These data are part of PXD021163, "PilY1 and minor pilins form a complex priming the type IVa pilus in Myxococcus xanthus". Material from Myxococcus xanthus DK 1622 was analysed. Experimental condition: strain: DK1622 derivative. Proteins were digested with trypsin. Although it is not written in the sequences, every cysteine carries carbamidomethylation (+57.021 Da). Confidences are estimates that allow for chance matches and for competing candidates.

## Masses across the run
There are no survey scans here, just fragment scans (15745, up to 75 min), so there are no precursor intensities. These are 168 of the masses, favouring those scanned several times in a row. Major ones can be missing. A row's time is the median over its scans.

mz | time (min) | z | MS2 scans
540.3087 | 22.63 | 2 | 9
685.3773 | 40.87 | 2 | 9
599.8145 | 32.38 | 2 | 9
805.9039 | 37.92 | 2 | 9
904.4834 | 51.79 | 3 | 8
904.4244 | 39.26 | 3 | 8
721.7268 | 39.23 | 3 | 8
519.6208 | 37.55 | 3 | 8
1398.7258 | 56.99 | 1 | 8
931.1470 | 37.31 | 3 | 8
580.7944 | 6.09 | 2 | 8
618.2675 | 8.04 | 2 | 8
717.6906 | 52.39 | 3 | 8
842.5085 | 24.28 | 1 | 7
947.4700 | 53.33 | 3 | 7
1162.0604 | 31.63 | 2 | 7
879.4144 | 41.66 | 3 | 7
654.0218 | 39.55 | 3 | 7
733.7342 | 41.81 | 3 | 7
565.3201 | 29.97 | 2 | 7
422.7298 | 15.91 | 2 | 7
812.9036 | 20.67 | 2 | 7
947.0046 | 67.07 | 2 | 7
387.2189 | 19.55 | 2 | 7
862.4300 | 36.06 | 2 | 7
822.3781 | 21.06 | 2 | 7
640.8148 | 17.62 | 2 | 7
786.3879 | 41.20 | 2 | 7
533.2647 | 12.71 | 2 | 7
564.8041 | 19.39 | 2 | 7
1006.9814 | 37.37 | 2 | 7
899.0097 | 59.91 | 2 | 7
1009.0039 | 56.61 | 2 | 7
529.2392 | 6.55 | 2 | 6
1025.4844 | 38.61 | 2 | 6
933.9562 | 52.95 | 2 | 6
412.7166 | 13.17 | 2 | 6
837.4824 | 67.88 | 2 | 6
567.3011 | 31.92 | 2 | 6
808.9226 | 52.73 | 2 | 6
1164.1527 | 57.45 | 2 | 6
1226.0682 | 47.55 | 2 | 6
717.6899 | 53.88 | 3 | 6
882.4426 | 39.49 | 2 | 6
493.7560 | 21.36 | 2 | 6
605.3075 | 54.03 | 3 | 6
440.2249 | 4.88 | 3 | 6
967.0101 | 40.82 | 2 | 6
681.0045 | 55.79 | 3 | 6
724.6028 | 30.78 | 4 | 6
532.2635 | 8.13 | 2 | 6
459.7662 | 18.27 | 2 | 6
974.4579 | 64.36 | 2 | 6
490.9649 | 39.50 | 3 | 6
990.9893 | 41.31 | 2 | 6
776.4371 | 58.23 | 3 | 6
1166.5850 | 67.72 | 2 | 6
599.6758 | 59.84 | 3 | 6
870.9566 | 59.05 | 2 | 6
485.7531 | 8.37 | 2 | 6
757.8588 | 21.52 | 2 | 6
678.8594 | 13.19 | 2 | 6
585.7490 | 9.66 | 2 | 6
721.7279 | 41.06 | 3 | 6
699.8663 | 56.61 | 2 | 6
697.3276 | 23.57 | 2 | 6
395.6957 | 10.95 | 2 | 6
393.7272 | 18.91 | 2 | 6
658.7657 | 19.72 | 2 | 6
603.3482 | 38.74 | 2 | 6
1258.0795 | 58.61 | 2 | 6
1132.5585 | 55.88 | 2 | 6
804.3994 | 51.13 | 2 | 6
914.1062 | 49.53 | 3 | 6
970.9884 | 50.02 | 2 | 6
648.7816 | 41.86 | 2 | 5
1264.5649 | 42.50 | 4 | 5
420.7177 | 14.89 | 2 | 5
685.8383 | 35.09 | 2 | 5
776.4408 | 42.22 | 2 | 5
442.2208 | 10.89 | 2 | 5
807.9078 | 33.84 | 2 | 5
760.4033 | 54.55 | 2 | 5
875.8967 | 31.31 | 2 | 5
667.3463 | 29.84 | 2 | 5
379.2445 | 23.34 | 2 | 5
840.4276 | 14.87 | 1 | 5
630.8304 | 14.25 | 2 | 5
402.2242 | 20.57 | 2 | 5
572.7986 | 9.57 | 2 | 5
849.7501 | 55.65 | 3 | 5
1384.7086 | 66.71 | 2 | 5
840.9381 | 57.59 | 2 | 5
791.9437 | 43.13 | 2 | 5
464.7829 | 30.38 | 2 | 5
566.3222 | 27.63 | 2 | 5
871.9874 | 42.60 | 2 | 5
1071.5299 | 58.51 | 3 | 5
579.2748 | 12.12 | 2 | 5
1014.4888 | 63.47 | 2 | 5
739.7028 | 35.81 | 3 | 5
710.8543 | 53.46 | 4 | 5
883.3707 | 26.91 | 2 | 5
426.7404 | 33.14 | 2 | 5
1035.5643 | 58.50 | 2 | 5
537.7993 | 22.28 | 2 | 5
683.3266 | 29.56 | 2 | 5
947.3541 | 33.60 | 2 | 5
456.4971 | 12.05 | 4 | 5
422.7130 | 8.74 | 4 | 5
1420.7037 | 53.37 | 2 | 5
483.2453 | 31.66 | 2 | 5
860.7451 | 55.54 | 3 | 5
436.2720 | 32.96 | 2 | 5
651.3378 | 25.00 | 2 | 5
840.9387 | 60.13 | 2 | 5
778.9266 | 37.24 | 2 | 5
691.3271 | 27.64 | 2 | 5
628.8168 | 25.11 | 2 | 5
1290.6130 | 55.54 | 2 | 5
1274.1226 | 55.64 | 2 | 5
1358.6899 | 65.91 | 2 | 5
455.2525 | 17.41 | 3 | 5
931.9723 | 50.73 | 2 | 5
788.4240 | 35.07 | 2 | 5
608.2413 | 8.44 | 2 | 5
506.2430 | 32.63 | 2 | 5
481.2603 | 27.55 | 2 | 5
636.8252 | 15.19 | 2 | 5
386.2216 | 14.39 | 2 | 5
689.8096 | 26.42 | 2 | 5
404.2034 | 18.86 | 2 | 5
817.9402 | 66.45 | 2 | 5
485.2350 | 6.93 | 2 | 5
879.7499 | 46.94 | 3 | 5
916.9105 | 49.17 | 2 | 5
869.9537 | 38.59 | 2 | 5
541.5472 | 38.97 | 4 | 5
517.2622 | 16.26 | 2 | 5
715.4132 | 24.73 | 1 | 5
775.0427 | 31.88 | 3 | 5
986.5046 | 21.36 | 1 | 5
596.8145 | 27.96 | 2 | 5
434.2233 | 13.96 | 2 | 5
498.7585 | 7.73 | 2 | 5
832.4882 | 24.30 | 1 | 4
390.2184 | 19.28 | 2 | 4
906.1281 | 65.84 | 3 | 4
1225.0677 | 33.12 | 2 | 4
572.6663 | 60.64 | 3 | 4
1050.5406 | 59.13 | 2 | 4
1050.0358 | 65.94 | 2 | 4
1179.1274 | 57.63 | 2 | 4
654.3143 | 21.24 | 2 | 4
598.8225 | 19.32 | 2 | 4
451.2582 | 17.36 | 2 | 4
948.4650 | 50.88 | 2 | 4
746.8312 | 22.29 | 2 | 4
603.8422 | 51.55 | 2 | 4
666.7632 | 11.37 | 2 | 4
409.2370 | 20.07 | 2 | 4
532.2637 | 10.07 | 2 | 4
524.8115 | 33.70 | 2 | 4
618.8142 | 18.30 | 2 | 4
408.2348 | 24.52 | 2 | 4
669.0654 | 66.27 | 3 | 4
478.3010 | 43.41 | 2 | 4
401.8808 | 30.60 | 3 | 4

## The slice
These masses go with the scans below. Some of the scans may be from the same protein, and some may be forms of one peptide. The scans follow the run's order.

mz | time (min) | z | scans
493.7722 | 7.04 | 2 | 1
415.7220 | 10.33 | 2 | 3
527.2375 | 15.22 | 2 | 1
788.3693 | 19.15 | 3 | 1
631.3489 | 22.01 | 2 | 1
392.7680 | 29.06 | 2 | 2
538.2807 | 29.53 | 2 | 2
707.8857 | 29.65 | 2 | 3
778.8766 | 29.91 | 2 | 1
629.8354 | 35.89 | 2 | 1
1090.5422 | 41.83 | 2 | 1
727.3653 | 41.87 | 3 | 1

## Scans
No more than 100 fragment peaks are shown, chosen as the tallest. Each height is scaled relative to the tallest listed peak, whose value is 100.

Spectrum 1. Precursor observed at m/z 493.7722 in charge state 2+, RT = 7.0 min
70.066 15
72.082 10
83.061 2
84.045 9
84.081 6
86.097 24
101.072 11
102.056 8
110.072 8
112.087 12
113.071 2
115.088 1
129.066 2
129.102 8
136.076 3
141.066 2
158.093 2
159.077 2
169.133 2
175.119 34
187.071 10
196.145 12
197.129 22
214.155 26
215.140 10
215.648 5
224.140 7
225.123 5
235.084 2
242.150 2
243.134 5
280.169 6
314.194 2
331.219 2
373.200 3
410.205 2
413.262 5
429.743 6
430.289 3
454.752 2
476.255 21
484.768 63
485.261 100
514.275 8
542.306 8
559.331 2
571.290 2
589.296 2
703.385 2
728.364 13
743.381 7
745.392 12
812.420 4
Identified fragments:
175.119  y1 +R
331.219  y2 +R
430.289  y3 +V
559.331  y4 +E
280.169  y4^2
745.392  y6 +GE
373.200  y6^2
429.743  y7^2 +L
242.150  b2 +QL
812.420  b7
158.093  y1-NH3
314.194  y2-NH3
413.262  y3-NH3
542.306  y4-NH3
728.364  y6-NH3
224.140  b2-H2O
225.123  b2-NH3
410.205  b4-H2O
101.072  a1
214.155  a2
484.768  parent-H2O^2
485.261  parent-NH3^2
159.077  int. GE-CO
187.071  int. GE
72.082  immonium V
84.045  immonium E-H2O
86.097  immonium L/I
102.056  immonium E
112.087  immonium R-NH3
Best candidate: QLGEEVRR (confidence 99%)
Source protein: DUF8173 domain-containing protein (MXAN_3961, Q1D5D2)

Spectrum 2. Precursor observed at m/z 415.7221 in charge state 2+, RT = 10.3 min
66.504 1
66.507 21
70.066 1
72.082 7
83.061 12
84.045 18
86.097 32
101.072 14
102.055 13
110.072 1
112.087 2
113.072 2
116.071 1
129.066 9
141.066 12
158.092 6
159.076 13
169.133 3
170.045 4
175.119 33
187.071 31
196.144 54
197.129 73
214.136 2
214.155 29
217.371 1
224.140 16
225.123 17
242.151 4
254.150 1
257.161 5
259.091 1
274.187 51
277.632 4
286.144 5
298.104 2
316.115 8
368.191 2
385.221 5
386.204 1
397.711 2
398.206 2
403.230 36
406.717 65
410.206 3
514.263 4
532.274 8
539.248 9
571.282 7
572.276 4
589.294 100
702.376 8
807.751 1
Relative to scan 1, this peptide measures about 156.10 Da lighter. Recurring here: that scan's b2 and y1. Moved by the same mass: that scan's y3 to 274.187 (y2 here), y4 to 403.230 (y3 here), y6 to 589.294 (y5 here).
Identified fragments:
175.119  y1 +R
274.187  y2 +V
403.230  y3 +E
532.274  y4 +E
589.294  y5 +G
702.376  y6 +L
242.151  b2 +QL
158.092  y1-NH3
257.161  y2-NH3
385.221  y3-H2O
386.204  y3-NH3
514.263  y4-H2O
571.282  y5-H2O
286.144  y5-H2O^2
224.140  b2-H2O
225.123  b2-NH3
410.206  b4-H2O
539.248  b5-H2O
101.072  a1
214.155  a2
406.717  parent-H2O^2
159.076  int. GE-CO
187.071  int. GE
259.091  int. EE
298.104  int. GEE-H2O
316.115  int. GEE
72.082  immonium V
84.045  immonium E-H2O
86.097  immonium L/I
102.055  immonium E
112.087  immonium R-NH3
Best candidate: QLGEEVR (confidence 99%)
Source protein: DUF8173 domain-containing protein (MXAN_3961, Q1D5D2)

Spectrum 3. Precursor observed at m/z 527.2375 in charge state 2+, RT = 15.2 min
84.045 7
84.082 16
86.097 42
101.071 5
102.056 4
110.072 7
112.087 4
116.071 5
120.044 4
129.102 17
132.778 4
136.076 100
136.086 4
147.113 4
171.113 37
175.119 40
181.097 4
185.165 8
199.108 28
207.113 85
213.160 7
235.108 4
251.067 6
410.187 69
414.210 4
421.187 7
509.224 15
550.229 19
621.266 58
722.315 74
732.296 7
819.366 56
Identified fragments:
175.119  y1 +R
421.187  y3 +MD
550.229  y4 +E
621.266  y5 +A
722.315  y6 +T
819.366  y7 +P
410.187  y7^2
235.108  b2 +AY
207.113  a2
171.113  int. PT-CO
181.097  int. PT-H2O
199.108  int. PT
84.045  immonium E-H2O
102.056  immonium E
112.087  immonium R-NH3
136.076  immonium Y
Best candidate: AYPTAEMDR (confidence 99%)
Source protein: Lipoprotein (MXAN_5848, Q1D038)

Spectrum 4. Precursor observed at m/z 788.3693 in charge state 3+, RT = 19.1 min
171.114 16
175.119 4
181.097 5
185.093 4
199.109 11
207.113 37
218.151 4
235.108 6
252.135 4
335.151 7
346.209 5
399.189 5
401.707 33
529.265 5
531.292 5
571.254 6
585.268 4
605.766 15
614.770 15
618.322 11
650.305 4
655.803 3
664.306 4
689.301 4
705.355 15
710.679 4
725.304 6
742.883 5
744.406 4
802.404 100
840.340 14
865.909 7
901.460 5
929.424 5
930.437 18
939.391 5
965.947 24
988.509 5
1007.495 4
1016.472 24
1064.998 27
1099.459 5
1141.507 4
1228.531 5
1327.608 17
Identified fragments:
218.151  y2 +AK
346.209  y4 +GA
531.292  y6 +GQ
618.322  y7 +S
705.355  y8 +S
802.404  y9 +P
401.707  y9^2
901.460  y10 +V
988.509  y11 +S
742.883  y15^2
865.909  y17^2 +MD
930.437  y18^2 +E
965.947  y19^2 +A
1016.472  y20^2 +T
1064.998  y21^2 +P
235.108  b2 +AY
207.113  a2
171.114  int. PT-CO
181.097  int. PT-H2O
185.093  int. PS
199.109  int. PT
399.189  int. PTAE
Best candidate: AYPTAEMDRQPDSVPSSGQGAAK (confidence 99%)
Source protein: Lipoprotein (MXAN_5848, Q1D038)

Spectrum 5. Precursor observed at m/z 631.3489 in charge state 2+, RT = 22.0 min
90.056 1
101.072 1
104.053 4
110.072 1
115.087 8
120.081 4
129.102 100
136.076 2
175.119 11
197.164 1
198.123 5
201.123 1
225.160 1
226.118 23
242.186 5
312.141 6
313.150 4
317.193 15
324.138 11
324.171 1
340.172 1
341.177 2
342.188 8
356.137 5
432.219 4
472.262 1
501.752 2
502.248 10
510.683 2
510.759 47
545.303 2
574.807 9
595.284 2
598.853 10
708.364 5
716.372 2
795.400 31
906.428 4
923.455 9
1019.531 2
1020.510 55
Identified fragments:
175.119  y1 +R
317.193  y3 +AA
432.219  y4 +D
545.303  y5 +L
708.364  y6 +Y
795.400  y7 +S
923.455  y8 +Q
1020.510  y9 +P
510.759  y9^2
574.807  y10^2 +K
242.186  b2 +IK
906.428  y8-NH3
501.752  y9-H2O^2
502.248  y9-NH3^2
225.160  b2-NH3
198.123  int. PQ-CO
226.118  int. PQ
313.150  int. PQS
101.072  immonium Q
136.076  immonium Y
Best candidate: IKPQSYLDAAR (confidence 99%)
Source protein: Lipoprotein (MXAN_5848, Q1D038)

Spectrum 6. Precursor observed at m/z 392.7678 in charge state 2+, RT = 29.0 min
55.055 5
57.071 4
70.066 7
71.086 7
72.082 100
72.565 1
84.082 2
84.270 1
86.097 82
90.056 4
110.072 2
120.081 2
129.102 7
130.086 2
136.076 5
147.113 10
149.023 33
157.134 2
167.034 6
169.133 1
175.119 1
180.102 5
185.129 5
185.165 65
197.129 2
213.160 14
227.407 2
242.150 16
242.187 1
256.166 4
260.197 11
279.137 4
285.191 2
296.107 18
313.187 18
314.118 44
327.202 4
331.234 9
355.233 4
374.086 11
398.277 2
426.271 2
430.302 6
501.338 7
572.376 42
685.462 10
Identified fragments:
147.113  y1 +K
260.197  y2 +L
331.234  y3 +A
430.302  y4 +V
501.338  y5 +A
572.376  y6 +A
685.462  y7 +L
213.160  b2 +VL
355.233  b4 +AA
129.102  y1-H2O
130.086  y1-NH3
242.187  y2-H2O
185.165  a2
157.134  int. LA-CO
185.129  int. LA
242.150  int. AAV
256.166  int. LAA
313.187  int. AAVA
72.082  immonium V
84.082  immonium K-NH3
86.097  immonium L/I
Best candidate: VLAAVALK (confidence 99%)
Source protein: Lipoprotein (MXAN_5848, Q1D038)

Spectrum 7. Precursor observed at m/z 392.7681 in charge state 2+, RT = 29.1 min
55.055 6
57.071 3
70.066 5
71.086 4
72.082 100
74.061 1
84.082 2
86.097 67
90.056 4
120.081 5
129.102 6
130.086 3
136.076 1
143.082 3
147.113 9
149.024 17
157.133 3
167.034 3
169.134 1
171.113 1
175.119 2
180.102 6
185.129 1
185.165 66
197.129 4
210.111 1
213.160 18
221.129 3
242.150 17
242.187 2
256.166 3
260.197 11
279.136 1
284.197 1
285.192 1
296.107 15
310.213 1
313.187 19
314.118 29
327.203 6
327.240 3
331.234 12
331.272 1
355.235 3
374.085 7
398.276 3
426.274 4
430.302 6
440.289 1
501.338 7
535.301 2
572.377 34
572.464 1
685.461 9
The same precursor as scan 6 and at about the same time. The peaks in common include that scan's b4, y1, y2, y3, y4, y5, y6 and y7.
Identified fragments:
147.113  y1 +K
260.197  y2 +L
331.234  y3 +A
430.302  y4 +V
501.338  y5 +A
572.377  y6 +A
685.461  y7 +L
213.160  b2 +VL
284.197  b3 +A
355.235  b4 +A
129.102  y1-H2O
130.086  y1-NH3
242.187  y2-H2O
185.165  a2
327.240  a4
143.082  int. AA
157.133  int. LA-CO
171.113  int. AV
185.129  int. LA
242.150  int. AAV
256.166  int. LAA
313.187  int. AAVA
72.082  immonium V
84.082  immonium K-NH3
86.097  immonium L/I
Best candidate: VLAAVALK (confidence 99%)
Source protein: Lipoprotein (MXAN_5848, Q1D038)

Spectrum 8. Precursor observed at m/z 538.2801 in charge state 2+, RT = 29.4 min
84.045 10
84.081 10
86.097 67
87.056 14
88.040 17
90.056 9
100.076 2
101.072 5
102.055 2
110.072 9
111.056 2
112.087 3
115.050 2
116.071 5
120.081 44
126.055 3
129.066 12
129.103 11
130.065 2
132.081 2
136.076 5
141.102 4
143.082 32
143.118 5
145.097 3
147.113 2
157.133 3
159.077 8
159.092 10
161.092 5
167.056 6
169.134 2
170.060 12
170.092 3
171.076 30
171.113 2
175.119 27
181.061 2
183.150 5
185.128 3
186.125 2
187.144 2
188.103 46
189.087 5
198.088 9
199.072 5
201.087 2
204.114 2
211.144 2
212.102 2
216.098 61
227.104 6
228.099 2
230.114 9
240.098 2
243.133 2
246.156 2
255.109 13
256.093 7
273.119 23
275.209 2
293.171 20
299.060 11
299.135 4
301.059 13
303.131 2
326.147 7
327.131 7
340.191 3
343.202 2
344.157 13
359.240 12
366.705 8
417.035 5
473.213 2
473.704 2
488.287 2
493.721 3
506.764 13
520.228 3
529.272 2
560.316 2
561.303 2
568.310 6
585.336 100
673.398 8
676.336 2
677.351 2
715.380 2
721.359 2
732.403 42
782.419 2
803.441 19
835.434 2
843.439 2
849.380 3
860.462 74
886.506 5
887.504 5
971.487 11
Identified fragments:
175.119  y1 +R
246.156  y2 +A
359.240  y3 +I
488.287  y4 +E
585.336  y5 +P
293.171  y5^2
732.403  y6 +F
366.705  y6^2
803.441  y7 +A
860.462  y8 +G
216.098  b2 +NT
273.119  b3 +G
344.157  b4 +A
568.310  y5-NH3
715.380  y6-NH3
843.439  y8-NH3
198.088  b2-H2O
199.072  b2-NH3
255.109  b3-H2O
256.093  b3-NH3
326.147  b4-H2O
327.131  b4-NH3
473.213  b5-H2O
87.056  a1
188.103  a2
529.272  parent-H2O^2
101.072  int. GA-CO
129.066  int. GA
157.133  int. IA-CO
159.077  int. TG
185.128  int. IA
212.102  int. TGA-H2O
227.104  int. PE
230.114  int. TGA
243.133  int. EI
84.045  immonium E-H2O
86.097  immonium L/I
102.055  immonium E
112.087  immonium R-NH3
120.081  immonium F
Best candidate: NTGAFPEIAR (confidence 99%)
Source protein: Lipoprotein (MXAN_5848, Q1D038)

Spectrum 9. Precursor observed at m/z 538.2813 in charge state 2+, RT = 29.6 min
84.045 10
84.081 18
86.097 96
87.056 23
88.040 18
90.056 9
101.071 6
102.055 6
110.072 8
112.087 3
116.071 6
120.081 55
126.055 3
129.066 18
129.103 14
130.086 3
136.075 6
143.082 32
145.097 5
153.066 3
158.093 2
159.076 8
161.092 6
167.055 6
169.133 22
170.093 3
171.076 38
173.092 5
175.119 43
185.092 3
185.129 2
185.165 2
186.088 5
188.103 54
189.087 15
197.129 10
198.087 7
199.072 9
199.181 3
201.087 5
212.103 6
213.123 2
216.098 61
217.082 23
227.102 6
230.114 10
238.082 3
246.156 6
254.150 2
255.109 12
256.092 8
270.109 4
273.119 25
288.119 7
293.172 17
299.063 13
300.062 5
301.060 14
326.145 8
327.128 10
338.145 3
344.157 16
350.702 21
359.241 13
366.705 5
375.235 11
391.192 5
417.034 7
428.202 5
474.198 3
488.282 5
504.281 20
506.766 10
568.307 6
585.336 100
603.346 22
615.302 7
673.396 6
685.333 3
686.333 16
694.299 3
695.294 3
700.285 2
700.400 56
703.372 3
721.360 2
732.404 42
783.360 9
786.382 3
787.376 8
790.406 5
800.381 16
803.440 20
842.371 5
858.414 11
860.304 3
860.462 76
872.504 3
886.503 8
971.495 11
Same precursor as scan 8 and at about the same time. Shared peaks include scan 8's y3, y4, y5, y5^2, y6, y6^2, y7 and y8.
Identified fragments:
175.119  y1 +R
246.156  y2 +A
359.241  y3 +I
488.282  y4 +E
585.336  y5 +P
293.172  y5^2
732.404  y6 +F
366.705  y6^2
803.440  y7 +A
860.462  y8 +G
216.098  b2 +NT
273.119  b3 +G
344.157  b4 +A
158.093  y1-NH3
568.307  y5-NH3
198.087  b2-H2O
199.072  b2-NH3
255.109  b3-H2O
256.092  b3-NH3
326.145  b4-H2O
327.128  b4-NH3
474.198  b5-NH3
87.056  a1
188.103  a2
101.071  int. GA-CO
129.066  int. GA
159.076  int. TG
185.129  int. IA
212.103  int. TGA-H2O
227.102  int. PE
230.114  int. TGA
84.045  immonium E-H2O
86.097  immonium L/I
102.055  immonium E
112.087  immonium R-NH3
120.081  immonium F
Best candidate: NTGAFPEIAR (confidence 99%)
Source protein: Lipoprotein (MXAN_5848, Q1D038)
Likely interfering peptide: TDATFFTDR/2 at m/z 537.25, with b2 217.082, b3 288.119, y3 391.192, y5 685.333, y6 786.382

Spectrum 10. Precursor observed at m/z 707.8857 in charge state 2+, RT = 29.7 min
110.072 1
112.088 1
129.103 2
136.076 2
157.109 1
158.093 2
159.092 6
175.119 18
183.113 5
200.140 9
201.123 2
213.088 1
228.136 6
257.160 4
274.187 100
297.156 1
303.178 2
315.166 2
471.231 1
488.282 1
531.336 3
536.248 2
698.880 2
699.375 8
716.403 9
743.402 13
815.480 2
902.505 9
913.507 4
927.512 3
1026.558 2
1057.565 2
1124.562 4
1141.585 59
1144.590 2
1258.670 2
Identified fragments:
175.119  y1 +R
274.187  y2 +V
488.282  y4 +VD
1258.670  y11
471.231  b4
1026.558  b9
1141.585  b10 +D
157.109  y1-H2O
158.093  y1-NH3
257.160  y2-NH3
927.512  y8-NH3
1124.562  b10-NH3
698.880  parent-H2O^2
699.375  parent-NH3^2
112.088  immonium R-NH3
Best candidate: RGQELLTEVDVR (confidence 99%)
Source protein: Lipoprotein (MXAN_5848, Q1D038)
Likely interfering peptide: LSASGSGIPDGVTVR/2 at m/z 708.38, with b2 201.123, y7 743.402, y9 913.507, y11 1057.565, y12 1144.590

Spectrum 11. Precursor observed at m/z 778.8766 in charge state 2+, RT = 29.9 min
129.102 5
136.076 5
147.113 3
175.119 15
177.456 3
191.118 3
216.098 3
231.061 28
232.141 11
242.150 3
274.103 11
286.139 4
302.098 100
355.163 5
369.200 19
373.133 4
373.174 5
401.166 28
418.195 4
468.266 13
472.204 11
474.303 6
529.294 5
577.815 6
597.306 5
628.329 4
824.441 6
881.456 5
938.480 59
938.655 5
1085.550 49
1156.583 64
Identified fragments:
175.119  y1 +R
232.141  y2 +G
369.200  y3 +H
468.266  y4 +V
597.306  y5 +E
824.441  y7 +NL
881.456  y8 +G
938.480  y9 +G
1085.550  y10 +F
1156.583  y11 +A
628.329  y12^2 +V
231.061  b2 +DD
302.098  b3 +A
401.166  b4 +V
472.204  b5 +A
274.103  a3
373.174  a4
242.150  int. AVA
286.139  int. DAV
Best candidate: DDAVAFGGNLEVHGR (confidence 99%)
Source protein: DUF8173 domain-containing protein (MXAN_3961, Q1D5D2)

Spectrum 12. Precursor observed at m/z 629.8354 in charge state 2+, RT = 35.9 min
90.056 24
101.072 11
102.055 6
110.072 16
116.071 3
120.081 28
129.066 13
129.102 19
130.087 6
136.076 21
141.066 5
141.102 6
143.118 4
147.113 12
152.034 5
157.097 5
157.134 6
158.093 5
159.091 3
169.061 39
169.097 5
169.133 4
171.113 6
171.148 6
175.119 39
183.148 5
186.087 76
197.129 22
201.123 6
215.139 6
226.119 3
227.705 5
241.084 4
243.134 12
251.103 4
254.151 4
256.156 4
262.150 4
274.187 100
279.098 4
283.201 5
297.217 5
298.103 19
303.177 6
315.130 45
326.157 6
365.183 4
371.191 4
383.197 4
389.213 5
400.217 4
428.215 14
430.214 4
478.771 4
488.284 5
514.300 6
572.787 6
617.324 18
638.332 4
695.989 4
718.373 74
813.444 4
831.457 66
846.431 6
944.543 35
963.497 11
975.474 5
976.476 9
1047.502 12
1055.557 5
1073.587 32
Compared with scan 10, the neutral mass is about 156.10 Da lighter. The peaks in common include that scan's y1, y2 and y4. Moved by the same mass: scan 10's b4 to 315.130 (b3 here).
Identified fragments:
175.119  y1 +R
274.187  y2 +V
389.213  y3 +D
488.284  y4 +V
617.324  y5 +E
718.373  y6 +T
831.457  y7 +L
944.543  y8 +L
1073.587  y9 +E
186.087  b2 +GQ
315.130  b3 +E
428.215  b4 +L
813.444  y7-H2O
169.061  b2-NH3
298.103  b3-NH3
158.093  a2
400.217  a4
197.129  int. LT-H2O
215.139  int. LT
243.134  int. EL
371.191  int. QEL
101.072  immonium Q
102.055  immonium E
Best candidate: GQELLTEVDVR (confidence 99%)
Source protein: Lipoprotein (MXAN_5848, Q1D038)

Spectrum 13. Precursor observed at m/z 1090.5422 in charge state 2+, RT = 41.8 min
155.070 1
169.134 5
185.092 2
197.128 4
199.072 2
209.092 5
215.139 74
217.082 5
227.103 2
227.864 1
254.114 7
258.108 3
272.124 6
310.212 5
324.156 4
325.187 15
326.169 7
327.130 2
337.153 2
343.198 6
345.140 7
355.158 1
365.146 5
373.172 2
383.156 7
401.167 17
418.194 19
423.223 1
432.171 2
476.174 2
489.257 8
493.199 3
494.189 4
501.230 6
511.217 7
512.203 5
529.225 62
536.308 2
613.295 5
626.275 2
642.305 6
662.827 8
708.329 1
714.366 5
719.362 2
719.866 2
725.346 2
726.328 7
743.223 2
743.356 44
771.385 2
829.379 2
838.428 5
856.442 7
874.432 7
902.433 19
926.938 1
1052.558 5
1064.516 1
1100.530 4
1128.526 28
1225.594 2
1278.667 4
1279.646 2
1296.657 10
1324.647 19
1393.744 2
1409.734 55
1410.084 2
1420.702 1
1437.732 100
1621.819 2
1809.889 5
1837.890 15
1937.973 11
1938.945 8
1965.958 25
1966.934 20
Identified fragments:
215.139  y2 +PV
343.198  y3 +Q
743.356  y7
856.442  y8 +I
1052.558  y10 +PV
1278.667  y12 +PE
489.257  b4
714.366  b6 +PQ
771.385  b7 +G
902.433  b8 +M
1128.526  b10 +PE
613.295  b11^2 +P
1324.647  b12 +V
662.827  b12^2
1437.732  b13 +I
719.362  b13^2
1621.819  b15 +PS
1837.890  b17 +SE
1965.958  b18 +Q
197.128  y2-H2O
325.187  y3-H2O
326.169  y3-NH3
725.346  y7-H2O
726.328  y7-NH3
838.428  y8-H2O
1420.702  b13-NH3
874.432  a8
1100.530  a10
1296.657  a12
1409.734  a13
1809.889  a17
185.092  int. PS
199.072  int. SE-H2O
209.092  int. PE-H2O
217.082  int. SE
227.103  int. PE
254.114  int. PSS-H2O
258.108  int. EQ
272.124  int. PSS
310.212  int. PVI
324.156  int. PEP
327.130  int. SEQ-H2O
345.140  int. SEQ
401.167  int. PSSE
423.223  int. PEPV
432.171  int. SSEQ
529.225  int. PSSEQ
536.308  int. PEPVI
626.275  int. PSSEQP
719.866  b13^2 isotope
Best candidate: FGQRPQGMPEPVIPSSEQPV (confidence 99%)
Source protein: DUF8173 domain-containing protein (MXAN_3961, Q1D5D2)

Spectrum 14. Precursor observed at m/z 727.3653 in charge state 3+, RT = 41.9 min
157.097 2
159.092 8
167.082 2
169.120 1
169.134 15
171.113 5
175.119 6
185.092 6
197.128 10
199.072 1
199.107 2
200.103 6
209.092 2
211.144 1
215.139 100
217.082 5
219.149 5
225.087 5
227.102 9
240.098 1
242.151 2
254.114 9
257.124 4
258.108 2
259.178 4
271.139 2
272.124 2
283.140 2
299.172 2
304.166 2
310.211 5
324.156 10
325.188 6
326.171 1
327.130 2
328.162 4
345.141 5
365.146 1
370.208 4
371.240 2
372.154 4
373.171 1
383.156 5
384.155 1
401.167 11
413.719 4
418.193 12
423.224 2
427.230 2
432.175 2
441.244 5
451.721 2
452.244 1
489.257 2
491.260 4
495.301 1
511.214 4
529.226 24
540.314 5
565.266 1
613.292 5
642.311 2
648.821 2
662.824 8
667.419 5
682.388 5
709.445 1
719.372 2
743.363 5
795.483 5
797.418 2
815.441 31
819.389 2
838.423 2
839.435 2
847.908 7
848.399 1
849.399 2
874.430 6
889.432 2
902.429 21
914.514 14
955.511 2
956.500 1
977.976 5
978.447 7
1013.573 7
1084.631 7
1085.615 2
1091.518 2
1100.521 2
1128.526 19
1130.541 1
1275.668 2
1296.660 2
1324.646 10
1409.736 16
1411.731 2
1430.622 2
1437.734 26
Same neutral mass as scan 13, in a different charge state and at about the same time. The peaks in common include that scan's b10, b11^2, b12, b12^2, b13, b13^2, y2 and y7.
Identified fragments:
215.139  y2 +PV
743.363  y7
955.511  y9 +VI
489.257  b4
902.429  b8
451.721  b8^2
1128.526  b10 +PE
613.292  b11^2 +P
1324.646  b12 +V
662.824  b12^2
1437.734  b13 +I
719.372  b13^2
197.128  y2-H2O
325.188  y3-H2O
326.171  y3-NH3
838.423  y8-H2O
874.430  a8
1296.660  a12
1409.736  a13
254.114  int. PSS-H2O
272.124  int. PSS
283.140  int. PQG
310.211  int. PVI
324.156  int. PEP
327.130  int. SEQ-H2O
345.141  int. SEQ
401.167  int. PSSE
423.224  int. PEPV
432.175  int. SSEQ
529.226  int. PSSEQ
Best candidate: FGQRPQGMPEPVIPSSEQPV (confidence 90%)
Source protein: DUF8173 domain-containing protein (MXAN_3961, Q1D5D2)

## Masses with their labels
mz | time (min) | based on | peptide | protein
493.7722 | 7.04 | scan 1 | QLGEEVRR | DUF8173 domain-containing protein (Q1D5D2)
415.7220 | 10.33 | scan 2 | QLGEEVR | DUF8173 domain-containing protein (Q1D5D2)
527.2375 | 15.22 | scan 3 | AYPTAEMDR | Lipoprotein (Q1D038)
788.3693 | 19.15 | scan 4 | AYPTAEMDRQPDSVPSSGQGAAK | Lipoprotein (Q1D038)
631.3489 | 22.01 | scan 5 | IKPQSYLDAAR | Lipoprotein (Q1D038)
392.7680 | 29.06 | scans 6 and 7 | VLAAVALK | Lipoprotein (Q1D038)
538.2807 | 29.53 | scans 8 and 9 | NTGAFPEIAR | Lipoprotein (Q1D038)
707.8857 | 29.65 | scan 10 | RGQELLTEVDVR | Lipoprotein (Q1D038)
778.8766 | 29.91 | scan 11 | DDAVAFGGNLEVHGR | DUF8173 domain-containing protein (Q1D5D2)
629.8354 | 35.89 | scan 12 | GQELLTEVDVR | Lipoprotein (Q1D038)
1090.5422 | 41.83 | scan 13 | FGQRPQGMPEPVIPSSEQPV | DUF8173 domain-containing protein (Q1D5D2)
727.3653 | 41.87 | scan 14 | FGQRPQGMPEPVIPSSEQPV | DUF8173 domain-containing protein (Q1D5D2)

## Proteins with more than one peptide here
- Scans 1, 2, 11, 13 and 14: 4 peptides of DUF8173 domain-containing protein (MXAN_3961, Q1D5D2). These scans cover residues 239-253, 363-370 and 479-498 of its 498 residues.
- Scans 3, 4, 5, 6, 7, 8, 9, 10 and 12: 7 peptides of Lipoprotein (MXAN_5848, Q1D038). These scans cover residues 130-151, 158-165 and 243-276 of its 287 residues.